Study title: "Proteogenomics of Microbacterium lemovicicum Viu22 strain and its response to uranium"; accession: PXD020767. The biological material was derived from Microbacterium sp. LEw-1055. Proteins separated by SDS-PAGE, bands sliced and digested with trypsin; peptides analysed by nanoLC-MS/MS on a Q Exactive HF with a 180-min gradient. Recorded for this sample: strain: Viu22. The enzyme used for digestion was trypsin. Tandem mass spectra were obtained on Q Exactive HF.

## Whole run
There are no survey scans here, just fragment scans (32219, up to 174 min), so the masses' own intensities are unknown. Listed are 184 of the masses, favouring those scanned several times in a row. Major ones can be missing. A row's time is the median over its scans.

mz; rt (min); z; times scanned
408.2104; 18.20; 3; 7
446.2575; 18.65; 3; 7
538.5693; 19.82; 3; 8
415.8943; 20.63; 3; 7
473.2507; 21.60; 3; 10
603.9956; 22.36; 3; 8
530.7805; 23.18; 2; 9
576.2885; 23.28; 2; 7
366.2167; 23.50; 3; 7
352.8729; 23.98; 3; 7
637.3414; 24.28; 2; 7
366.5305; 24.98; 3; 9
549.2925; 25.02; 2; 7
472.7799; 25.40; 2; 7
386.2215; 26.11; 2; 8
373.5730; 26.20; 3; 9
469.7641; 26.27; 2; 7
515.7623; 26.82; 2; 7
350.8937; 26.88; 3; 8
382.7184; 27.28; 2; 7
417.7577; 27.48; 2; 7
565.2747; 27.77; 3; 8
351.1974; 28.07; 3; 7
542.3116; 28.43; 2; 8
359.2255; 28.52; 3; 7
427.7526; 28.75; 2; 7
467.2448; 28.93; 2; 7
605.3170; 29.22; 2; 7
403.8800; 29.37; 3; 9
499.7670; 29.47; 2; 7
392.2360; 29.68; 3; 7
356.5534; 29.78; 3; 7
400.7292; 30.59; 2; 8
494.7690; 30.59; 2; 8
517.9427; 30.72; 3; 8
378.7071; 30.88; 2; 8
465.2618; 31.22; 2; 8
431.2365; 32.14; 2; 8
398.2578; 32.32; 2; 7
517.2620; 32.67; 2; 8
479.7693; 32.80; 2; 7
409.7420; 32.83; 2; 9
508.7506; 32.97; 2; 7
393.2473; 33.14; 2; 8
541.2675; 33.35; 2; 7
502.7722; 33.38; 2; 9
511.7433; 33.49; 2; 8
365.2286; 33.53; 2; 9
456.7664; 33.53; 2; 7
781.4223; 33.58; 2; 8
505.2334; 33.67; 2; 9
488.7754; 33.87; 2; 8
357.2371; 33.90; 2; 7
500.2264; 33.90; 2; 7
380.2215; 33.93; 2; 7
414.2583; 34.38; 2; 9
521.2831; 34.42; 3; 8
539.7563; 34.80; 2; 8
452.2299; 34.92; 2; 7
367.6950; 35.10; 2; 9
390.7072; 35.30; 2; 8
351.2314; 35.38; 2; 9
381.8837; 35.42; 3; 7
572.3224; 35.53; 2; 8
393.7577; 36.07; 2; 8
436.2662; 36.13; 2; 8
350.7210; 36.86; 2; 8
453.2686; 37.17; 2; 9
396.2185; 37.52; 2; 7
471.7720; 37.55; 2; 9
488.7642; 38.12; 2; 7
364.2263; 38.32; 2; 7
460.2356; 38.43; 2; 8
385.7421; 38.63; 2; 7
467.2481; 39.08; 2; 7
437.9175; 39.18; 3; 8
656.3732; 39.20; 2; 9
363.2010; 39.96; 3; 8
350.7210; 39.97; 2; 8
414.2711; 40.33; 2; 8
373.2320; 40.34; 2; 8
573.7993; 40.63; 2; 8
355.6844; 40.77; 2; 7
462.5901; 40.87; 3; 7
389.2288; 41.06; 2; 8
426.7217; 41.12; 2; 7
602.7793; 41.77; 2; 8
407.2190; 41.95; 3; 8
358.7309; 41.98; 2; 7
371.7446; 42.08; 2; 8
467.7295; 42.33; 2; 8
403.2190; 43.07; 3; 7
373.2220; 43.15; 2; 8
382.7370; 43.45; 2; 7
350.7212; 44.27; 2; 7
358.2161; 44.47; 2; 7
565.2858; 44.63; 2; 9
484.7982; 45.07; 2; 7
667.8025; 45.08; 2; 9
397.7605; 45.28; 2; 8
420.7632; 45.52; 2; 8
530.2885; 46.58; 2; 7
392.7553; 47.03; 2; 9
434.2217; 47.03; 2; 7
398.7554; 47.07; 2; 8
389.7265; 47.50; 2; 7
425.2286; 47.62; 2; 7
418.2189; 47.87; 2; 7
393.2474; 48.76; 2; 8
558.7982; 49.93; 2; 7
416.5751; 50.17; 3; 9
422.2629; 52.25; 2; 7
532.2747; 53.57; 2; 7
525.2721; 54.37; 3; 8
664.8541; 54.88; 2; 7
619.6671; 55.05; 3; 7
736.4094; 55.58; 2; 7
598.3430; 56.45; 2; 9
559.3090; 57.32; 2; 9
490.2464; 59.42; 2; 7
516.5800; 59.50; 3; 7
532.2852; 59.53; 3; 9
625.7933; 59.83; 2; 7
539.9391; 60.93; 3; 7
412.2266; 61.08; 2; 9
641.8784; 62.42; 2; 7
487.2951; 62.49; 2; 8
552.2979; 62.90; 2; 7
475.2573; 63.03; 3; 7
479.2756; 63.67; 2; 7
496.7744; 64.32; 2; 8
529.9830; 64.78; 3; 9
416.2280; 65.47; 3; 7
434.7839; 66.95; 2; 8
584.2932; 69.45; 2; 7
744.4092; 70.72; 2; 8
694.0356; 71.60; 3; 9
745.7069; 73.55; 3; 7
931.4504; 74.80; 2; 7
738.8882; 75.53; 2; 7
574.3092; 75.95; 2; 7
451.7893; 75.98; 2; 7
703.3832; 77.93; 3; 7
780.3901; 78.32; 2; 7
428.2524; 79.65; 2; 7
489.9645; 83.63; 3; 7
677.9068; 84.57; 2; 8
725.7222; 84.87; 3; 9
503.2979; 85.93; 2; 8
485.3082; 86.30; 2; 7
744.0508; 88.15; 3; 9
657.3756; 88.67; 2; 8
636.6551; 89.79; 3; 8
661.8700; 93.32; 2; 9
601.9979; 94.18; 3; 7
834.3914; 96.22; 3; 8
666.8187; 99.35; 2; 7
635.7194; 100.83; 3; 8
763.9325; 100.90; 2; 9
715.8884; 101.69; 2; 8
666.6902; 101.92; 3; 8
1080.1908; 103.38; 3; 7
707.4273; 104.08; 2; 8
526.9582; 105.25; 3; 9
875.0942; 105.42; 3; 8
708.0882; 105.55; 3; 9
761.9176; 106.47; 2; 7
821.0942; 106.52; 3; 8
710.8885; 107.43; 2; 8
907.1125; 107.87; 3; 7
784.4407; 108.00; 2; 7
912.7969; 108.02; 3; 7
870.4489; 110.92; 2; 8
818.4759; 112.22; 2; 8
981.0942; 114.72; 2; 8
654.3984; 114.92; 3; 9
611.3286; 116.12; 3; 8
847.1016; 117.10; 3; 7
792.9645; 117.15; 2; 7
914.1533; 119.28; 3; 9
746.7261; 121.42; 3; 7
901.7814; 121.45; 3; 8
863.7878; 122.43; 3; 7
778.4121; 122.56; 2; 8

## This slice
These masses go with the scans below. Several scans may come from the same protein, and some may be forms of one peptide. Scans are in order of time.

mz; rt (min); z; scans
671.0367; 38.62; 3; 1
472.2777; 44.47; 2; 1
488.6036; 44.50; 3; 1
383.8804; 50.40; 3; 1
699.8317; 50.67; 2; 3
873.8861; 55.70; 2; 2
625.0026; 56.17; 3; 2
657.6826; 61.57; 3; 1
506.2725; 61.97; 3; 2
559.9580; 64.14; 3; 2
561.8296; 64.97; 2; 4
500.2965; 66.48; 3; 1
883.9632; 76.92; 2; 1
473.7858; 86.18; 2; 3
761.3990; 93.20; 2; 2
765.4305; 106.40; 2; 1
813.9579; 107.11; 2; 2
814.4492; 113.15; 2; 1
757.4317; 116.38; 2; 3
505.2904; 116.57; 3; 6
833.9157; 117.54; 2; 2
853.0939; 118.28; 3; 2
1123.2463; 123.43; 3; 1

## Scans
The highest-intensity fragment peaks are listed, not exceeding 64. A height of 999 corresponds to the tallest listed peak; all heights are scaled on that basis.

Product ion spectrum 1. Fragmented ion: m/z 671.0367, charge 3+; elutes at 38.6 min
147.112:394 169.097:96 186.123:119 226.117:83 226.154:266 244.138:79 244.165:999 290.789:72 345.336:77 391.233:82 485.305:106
Peaks accounted for: 147.112 = y1 +K, 244.165 = y2 +P, 391.233 = y3 +F, 186.123 = b2 +KG, 485.305 = b5 +SVI, 226.154 = y2-H2O, 169.097 = b2-NH3
Best match: KGSVISVGQKEHEQIFPK, high, 90%

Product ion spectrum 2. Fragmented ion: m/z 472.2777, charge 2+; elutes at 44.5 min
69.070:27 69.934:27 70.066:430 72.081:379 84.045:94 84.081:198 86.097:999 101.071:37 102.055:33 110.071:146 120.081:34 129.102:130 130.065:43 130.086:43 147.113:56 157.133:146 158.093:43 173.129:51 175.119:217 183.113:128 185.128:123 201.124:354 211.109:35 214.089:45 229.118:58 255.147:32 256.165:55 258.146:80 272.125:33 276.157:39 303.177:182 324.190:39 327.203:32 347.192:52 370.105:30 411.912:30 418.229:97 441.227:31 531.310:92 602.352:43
Peaks accounted for: 147.113 = y1 +K, 276.157 = y2 +E, 347.192 = y3 +A, 418.229 = y4 +A, 531.310 = y5 +L, 602.352 = y6 +A, 229.118 = b2 +EV, 129.102 = y1-H2O, 130.086 = y1-NH3, 258.146 = y2-H2O, 211.109 = b2-H2O, 324.190 = b3-H2O, 102.055 = a1, 201.124 = a2, 157.133 = int(IA-CO), 185.128 = int(IA), 256.165 = int(ALA), 272.125 = int(AAE), 327.203 = int(ALAA), 72.081 = V immonium, 84.045 = E-H2O immonium, 84.081 = K-NH3 immonium, 86.097 = L/I immonium
Best match: EVIALAAEK, very high, 99%

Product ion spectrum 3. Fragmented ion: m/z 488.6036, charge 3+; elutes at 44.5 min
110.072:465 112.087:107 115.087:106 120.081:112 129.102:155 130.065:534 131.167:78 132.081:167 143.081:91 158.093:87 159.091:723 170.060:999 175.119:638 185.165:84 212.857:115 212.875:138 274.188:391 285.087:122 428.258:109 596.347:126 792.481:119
Peaks accounted for: 175.119 = y1 +R, 274.188 = y2 +V, 428.258 = y4 +PG, 596.347 = y6 +PA, 792.481 = y8 +PV, 158.093 = y1-NH3, 115.087 = int(AA-CO), 143.081 = int(AA), 112.087 = R-NH3 immonium, 159.091 = W immonium
Best match: WDAAARPVPAPGVR via the M+1 peak, high, 90%

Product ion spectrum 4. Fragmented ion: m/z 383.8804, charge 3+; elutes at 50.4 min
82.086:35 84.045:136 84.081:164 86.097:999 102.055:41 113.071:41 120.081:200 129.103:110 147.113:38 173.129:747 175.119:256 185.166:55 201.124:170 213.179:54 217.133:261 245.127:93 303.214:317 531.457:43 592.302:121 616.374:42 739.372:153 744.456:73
Peaks accounted for: 175.119 = y1 +R, 303.214 = y2 +K, 592.302 = y5 +SSD, 739.372 = y6 +F, 201.124 = b2 +SL, 173.129 = a2, 217.133 = int(PF-CO), 245.127 = int(PF), 84.081 = K-NH3 immonium, 86.097 = L/I immonium, 120.081 = F immonium
Best match: SLIPFSSDKR, very high, 99%

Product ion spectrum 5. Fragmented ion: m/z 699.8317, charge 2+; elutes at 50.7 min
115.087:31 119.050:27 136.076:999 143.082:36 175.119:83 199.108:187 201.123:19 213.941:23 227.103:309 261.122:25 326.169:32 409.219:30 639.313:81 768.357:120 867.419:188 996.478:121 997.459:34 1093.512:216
Peaks accounted for: 175.119 = y1 +R, 409.219 = y3 +YA, 639.313 = y5 +TE, 768.357 = y6 +E, 867.419 = y7 +V, 996.478 = y8 +E, 1093.512 = y9 +P, 143.082 = b2 +AA, 115.087 = a2, 199.108 = int(PE-CO), 227.103 = int(PE), 261.122 = int(YP), 326.169 = int(PEV), 136.076 = Y immonium
Best match: AAYPEVETEYAR, very high, 99%

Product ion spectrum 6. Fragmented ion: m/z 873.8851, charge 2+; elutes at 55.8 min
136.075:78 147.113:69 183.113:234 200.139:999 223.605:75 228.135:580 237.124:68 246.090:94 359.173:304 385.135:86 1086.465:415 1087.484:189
Peaks accounted for: 147.113 = y1 +K, 1086.465 = y9, 228.135 = b2 +NL, 359.173 = b3 +M, 200.139 = a2, 246.090 = int(MN), 385.135 = int(PDGD), 136.075 = Y immonium
Best match: NLMNSTPDGDYQTYK, high, 90%
From: a variant or close relative of Pyruvate dehydrogenase (Acetyl-transferring), homodimeric type (aceE, A0ACD4BAR4, Microbacterium maritypicum)

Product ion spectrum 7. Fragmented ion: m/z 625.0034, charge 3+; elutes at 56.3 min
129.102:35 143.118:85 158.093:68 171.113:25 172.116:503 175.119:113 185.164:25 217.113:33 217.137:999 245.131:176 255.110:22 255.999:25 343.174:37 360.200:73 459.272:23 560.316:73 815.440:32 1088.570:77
Peaks accounted for: 175.119 = y1 +R, 360.200 = y4 +GGA, 459.272 = y5 +V, 560.316 = y6 +T, 1088.570 = y12, 245.131 = b2 +MI, 158.093 = y1-NH3, 343.174 = y4-NH3, 217.137 = a2, 143.118 = int(GL-CO), 171.113 = int(GL)
Best match: MIVGLDRPTSGSVTVGGAR, high, 90%

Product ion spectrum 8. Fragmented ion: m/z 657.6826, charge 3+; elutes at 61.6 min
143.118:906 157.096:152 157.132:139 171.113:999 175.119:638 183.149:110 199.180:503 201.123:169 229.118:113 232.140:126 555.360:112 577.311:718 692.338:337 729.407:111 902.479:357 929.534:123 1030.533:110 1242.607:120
Peaks accounted for: 175.119 = y1 +R, 577.311 = y5, 692.338 = y6 +D, 902.479 = y8 +PL, 1030.533 = y9 +Q, 1242.607 = y11 +PD, 171.113 = b2 +VA, 143.118 = a2, 201.123 = int(LS), 229.118 = int(LD)
Best match: VALSTTRPDQPLDMATVR, high, 90%

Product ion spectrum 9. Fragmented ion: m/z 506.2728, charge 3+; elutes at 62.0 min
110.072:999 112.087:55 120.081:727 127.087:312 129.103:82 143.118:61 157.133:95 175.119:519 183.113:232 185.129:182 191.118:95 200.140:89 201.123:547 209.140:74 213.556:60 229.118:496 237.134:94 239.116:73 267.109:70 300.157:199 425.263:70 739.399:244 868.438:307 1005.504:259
Peaks accounted for: 175.119 = y1 +R, 425.263 = y3 +HL, 739.399 = y6 +AGW, 868.438 = y7 +E, 1005.504 = y8 +H, 229.118 = b2 +LD, 201.123 = a2, 157.133 = int(LA-CO), 185.129 = int(LA), 209.140 = int(VH-CO), 237.134 = int(VH), 239.116 = int(HE-CO), 267.109 = int(HE), 300.157 = int(DLA), 110.072 = H immonium, 112.087 = R-NH3 immonium
Best match: LDLAVHEAGWHLR, very high, 99%

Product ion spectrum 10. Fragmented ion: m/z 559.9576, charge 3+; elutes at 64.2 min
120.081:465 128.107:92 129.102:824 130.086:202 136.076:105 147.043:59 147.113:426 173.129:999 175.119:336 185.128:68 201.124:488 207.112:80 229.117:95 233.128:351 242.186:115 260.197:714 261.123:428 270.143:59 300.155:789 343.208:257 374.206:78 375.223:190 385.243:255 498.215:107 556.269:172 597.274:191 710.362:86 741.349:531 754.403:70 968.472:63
Peaks accounted for: 175.119 = y1 +R, 498.215 = y3 +C[Carbamidomethyl]Y, 597.274 = y4 +V, 710.362 = y5 +L, 556.269 = b4, 754.403 = b6 +VV, 120.081 = F immonium, 136.076 = Y immonium
Best match: FHRDVVVDLVC[Carbamidomethyl]YR, very high, 99%

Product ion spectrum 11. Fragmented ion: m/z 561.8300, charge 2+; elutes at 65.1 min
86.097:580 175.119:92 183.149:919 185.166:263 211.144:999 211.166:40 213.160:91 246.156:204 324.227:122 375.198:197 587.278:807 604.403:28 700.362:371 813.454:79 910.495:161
Peaks accounted for: 175.119 = y1 +R, 246.156 = y2 +A, 375.198 = y3 +E, 587.278 = y5 +PD, 700.362 = y6 +I, 813.454 = y7 +I, 910.495 = y8 +P, 213.160 = b2 +IV, 185.166 = a2, 183.149 = int(PI-CO), 211.144 = int(PI), 324.227 = int(PII), 86.097 = L/I immonium
Best match: IVPIIPDEAR, very high, 99%
From: Pyruvate dehydrogenase (Acetyl-transferring), homodimeric type (aceE, A0ACD4BAR4, Microbacterium maritypicum)

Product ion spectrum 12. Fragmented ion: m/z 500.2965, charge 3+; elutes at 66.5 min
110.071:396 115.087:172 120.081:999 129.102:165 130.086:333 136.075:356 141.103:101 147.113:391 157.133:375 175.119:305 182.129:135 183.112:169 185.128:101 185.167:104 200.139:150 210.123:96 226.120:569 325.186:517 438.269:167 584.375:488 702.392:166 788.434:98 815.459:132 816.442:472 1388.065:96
Peaks accounted for: 147.113 = y1 +K, 584.375 = y5, 702.392 = b6, 816.442 = b7 +N, 129.102 = y1-H2O, 130.086 = y1-NH3, 226.120 = int(PQ), 325.186 = int(VPQ), 438.269 = int(PQVI), 120.081 = F immonium
Best match: VREFLGNVPQVIK, high, 90%

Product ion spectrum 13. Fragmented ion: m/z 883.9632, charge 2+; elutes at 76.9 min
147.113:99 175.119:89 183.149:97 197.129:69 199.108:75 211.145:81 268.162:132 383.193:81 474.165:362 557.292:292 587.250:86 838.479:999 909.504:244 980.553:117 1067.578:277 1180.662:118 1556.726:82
Peaks accounted for: 175.119 = y1 +R, 838.479 = y8, 980.553 = y10 +AA, 1067.578 = y11 +S, 1180.662 = y12 +L, 211.145 = b2 +LP, 587.250 = b5 +TC[Carbamidomethyl]D, 183.149 = a2, 197.129 = int(PV), 199.108 = int(PT), 474.165 = int(PTC[Carbamidomethyl]D)
Best match: LPTC[Carbamidomethyl]DLSAAPPVGALER, high, 90%

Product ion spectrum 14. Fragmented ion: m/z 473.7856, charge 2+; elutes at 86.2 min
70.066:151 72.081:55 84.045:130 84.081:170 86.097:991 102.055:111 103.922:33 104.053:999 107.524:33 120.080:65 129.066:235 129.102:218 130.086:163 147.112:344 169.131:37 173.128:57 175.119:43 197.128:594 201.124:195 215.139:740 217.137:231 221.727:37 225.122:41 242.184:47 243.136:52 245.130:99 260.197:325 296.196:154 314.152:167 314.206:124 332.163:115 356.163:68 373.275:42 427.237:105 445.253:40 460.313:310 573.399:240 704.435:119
Peaks accounted for: 147.112 = y1 +K, 260.197 = y2 +L, 373.275 = y3 +L, 460.313 = y4 +S, 573.399 = y5 +L, 704.435 = y6 +M, 243.136 = b2 +EI, 129.102 = y1-H2O, 130.086 = y1-NH3, 242.184 = y2-H2O, 225.122 = b2-H2O, 356.163 = b3-H2O, 102.055 = a1, 215.139 = a2, 173.128 = int(LS-CO), 201.124 = int(LS), 217.137 = int(IM-CO), 245.130 = int(IM), 296.196 = int(LSL-H2O), 314.152 = int(MLS-H2O), 314.206 = int(LSL), 332.163 = int(MLS), 84.045 = E-H2O immonium, 84.081 = K-NH3 immonium, 86.097 = L/I immonium, 104.053 = M immonium
Best match: EIMLSLLK, very high, 99%
From: Pyruvate dehydrogenase (Acetyl-transferring), homodimeric type (aceE, A0ACD4BAR4, Microbacterium maritypicum)

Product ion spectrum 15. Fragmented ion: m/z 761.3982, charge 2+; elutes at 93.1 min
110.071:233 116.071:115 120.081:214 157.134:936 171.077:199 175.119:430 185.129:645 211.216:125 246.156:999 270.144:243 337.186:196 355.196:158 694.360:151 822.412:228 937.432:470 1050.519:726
Peaks accounted for: 175.119 = y1 +R, 246.156 = y2 +A, 822.412 = y7, 937.432 = y8 +D, 1050.519 = y9 +L, 185.129 = b2 +AI, 355.196 = b4-H2O, 157.134 = a2, 120.081 = F immonium
Best match: AITSVLDQFSVDAR, very high, 99%

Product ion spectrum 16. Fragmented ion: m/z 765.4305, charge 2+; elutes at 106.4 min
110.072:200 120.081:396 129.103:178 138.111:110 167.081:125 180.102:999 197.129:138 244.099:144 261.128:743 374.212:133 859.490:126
Peaks accounted for: 261.128 = b2 +LM[Oxidation], 374.212 = b3 +L, 129.103 = y1-H2O, 197.129 = b2-CH4SO, 110.072 = H immonium, 120.081 = F immonium
Best match: LM[Oxidation]LANLAAALFTHK, low, 60%

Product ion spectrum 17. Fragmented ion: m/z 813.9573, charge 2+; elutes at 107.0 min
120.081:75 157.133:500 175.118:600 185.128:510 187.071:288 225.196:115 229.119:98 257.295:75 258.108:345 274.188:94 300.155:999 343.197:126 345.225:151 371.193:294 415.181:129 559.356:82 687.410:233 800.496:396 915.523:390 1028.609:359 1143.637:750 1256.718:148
Peaks accounted for: 175.118 = y1 +R, 274.188 = y2 +V, 345.225 = y3 +A, 559.356 = y5 +TL, 687.410 = y6 +Q, 800.496 = y7 +L, 915.523 = y8 +D, 1028.609 = y9 +L, 1143.637 = y10 +D, 1256.718 = y11 +L, 185.128 = b2 +LA, 300.155 = b3 +D, 371.193 = b4 +A, 157.133 = a2, 343.197 = a4, 187.071 = int(AD), 229.119 = int(LD), 258.108 = int(ADA), 415.181 = int(DALD)
Best match: LADALDLDLQTLAVR, very high, 99%

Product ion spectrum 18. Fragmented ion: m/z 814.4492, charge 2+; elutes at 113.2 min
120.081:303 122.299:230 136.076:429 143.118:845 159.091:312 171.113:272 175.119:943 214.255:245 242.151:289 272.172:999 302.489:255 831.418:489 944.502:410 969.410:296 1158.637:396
Peaks accounted for: 175.119 = y1 +R, 831.418 = y7, 944.502 = y8 +L, 1158.637 = y10 +TI, 171.113 = b2 +GI, 242.151 = b3 +A, 143.118 = a2
Best match: GIADLTILGEEIEVR, high, 90%

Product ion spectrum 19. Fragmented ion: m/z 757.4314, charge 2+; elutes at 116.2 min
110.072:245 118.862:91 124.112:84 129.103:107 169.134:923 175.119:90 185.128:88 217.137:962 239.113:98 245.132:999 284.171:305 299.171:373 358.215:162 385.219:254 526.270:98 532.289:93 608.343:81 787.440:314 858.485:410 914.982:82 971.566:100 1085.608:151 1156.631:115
Peaks accounted for: 284.171 = y2 +HK, 385.219 = y3 +T, 532.289 = y4 +F, 787.440 = y7 +AAL, 858.485 = y8 +A, 971.566 = y9 +L, 1085.608 = y10 +N, 245.132 = b2 +LM, 358.215 = b3 +L, 129.103 = y1-H2O, 526.270 = b5-NH3, 217.137 = a2, 185.128 = int(LA), 239.113 = int(TH), 299.171 = int(LAN), 110.072 = H immonium
Best match: LMLANLAAALFTHK, very high, 99%

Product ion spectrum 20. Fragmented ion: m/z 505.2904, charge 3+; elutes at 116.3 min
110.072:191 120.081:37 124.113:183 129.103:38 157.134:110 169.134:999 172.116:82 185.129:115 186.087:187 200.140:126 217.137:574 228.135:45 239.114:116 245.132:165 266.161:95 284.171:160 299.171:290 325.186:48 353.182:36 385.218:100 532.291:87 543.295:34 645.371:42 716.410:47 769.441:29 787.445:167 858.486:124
Same neutral mass as scan 19, in a different charge state and at about the same time. Recurring here: scan 19's b2, y2, y3, y4, y7 and y8.
Peaks accounted for: 284.171 = y2 +HK, 385.218 = y3 +T, 532.291 = y4 +F, 645.371 = y5 +L, 716.410 = y6 +A, 787.445 = y7 +A, 858.486 = y8 +A, 245.132 = b2 +LM, 543.295 = b5 +LAN, 129.103 = y1-H2O, 266.161 = y2-H2O, 769.441 = y7-H2O, 217.137 = a2, 157.134 = int(LA-CO), 185.129 = int(LA), 186.087 = int(AN), 200.140 = int(NL-CO), 228.135 = int(NL), 239.114 = int(TH), 299.171 = int(LAN), 110.072 = H immonium, 120.081 = F immonium
Best match: LMLANLAAALFTHK, very high, 99%

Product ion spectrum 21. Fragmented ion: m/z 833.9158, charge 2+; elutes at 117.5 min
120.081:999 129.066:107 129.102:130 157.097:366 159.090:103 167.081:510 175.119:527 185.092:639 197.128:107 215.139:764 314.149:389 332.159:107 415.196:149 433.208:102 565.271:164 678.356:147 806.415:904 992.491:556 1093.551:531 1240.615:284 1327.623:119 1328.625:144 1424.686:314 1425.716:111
Peaks accounted for: 175.119 = y1 +R, 565.271 = y4 +FQD, 678.356 = y5 +I, 806.415 = y7 +GA, 992.491 = y8 +W, 1093.551 = y9 +T, 1240.615 = y10 +F, 1327.623 = y11 +S, 1424.686 = y12 +P, 215.139 = a2, 129.066 = int(GA), 157.097 = int(PS-CO), 167.081 = int(PS-H2O), 185.092 = int(PS), 314.149 = int(PSF-H2O), 332.159 = int(PSF), 433.208 = int(PSFT), 120.081 = F immonium, 159.090 = W immonium, 1328.625 = y11 M+1
Best match: EIPSFTWGAIFQDR, very high, 98%
From: a variant or close relative of Uncharacterized protein (NS220_03580, A0A147F010, Microbacterium testaceum)

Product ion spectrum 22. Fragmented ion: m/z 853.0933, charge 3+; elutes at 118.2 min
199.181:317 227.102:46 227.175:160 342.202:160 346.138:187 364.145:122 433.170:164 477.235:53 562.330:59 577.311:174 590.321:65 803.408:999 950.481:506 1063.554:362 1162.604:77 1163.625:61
Peaks accounted for: 577.311 = y5, 803.408 = y7 +PE, 950.481 = y8 +F, 1063.554 = y9 +L, 227.175 = b2 +LI, 342.202 = b3 +D, 590.321 = b5 +FT, 199.181 = a2, 227.102 = int(PE), 433.170 = int(PGYD), 477.235 = int(IDFT)
Best match: LIDFTPGYDTNSAVLFPETVAMR, high, 90%
From: Uncharacterized protein (NS220_03580, A0A147F010, Microbacterium testaceum)

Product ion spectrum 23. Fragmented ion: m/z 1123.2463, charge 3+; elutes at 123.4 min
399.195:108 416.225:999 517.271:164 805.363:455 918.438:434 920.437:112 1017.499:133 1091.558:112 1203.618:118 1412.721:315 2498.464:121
Peaks accounted for: 416.225 = y4, 517.271 = y5 +T, 805.363 = y8 +GC[Carbamidomethyl]A, 918.438 = y9 +I, 1017.499 = y10 +V, 1412.721 = y14, 1203.618 = b12, 399.195 = y4-NH3
Best match: LGAVGYAESEILPAPITADSPLGQVIGC[Carbamidomethyl]ATPGSR, low, 60%

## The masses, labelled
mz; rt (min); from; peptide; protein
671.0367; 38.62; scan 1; KGSVISVGQKEHEQIFPK; -
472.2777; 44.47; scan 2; EVIALAAEK; -
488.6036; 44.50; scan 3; WDAAARPVPAPGVR via the M+1 peak; -
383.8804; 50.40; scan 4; SLIPFSSDKR; -
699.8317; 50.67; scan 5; AAYPEVETEYAR; -
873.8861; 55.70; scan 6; NLMNSTPDGDYQTYK; a variant or close relative of aceE
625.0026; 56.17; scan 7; MIVGLDRPTSGSVTVGGAR; -
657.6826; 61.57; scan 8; VALSTTRPDQPLDMATVR; -
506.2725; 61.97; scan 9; LDLAVHEAGWHLR; -
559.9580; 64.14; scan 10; FHRDVVVDLVC[Carbamidomethyl]YR; -
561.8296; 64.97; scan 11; IVPIIPDEAR; aceE
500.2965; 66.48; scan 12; VREFLGNVPQVIK; -
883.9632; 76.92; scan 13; LPTC[Carbamidomethyl]DLSAAPPVGALER; -
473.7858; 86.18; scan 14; EIMLSLLK; aceE
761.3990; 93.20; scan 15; AITSVLDQFSVDAR; -
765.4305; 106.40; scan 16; LM[Oxidation]LANLAAALFTHK (uncertain); -
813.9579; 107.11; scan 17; LADALDLDLQTLAVR; -
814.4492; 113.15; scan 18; GIADLTILGEEIEVR; -
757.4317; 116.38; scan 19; LMLANLAAALFTHK; -
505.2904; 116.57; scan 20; LMLANLAAALFTHK; -
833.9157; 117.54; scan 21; EIPSFTWGAIFQDR; a variant or close relative of Uncharacterized protein (A0A147F010)
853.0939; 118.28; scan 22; LIDFTPGYDTNSAVLFPETVAMR; Uncharacterized protein (A0A147F010)
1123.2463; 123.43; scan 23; LGAVGYAESEILPAPITADSPLGQVIGC[Carbamidomethyl]ATPGSR (uncertain); -

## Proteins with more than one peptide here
- Scans 6, 11 and 14: 3 peptides of Pyruvate dehydrogenase (Acetyl-transferring), homodimeric type (aceE, A0ACD4BAR4, Microbacterium maritypicum) or of its close relatives.
- Scans 21 and 22: 2 peptides of Uncharacterized protein (NS220_03580, A0A147F010, Microbacterium testaceum) or of its close relatives.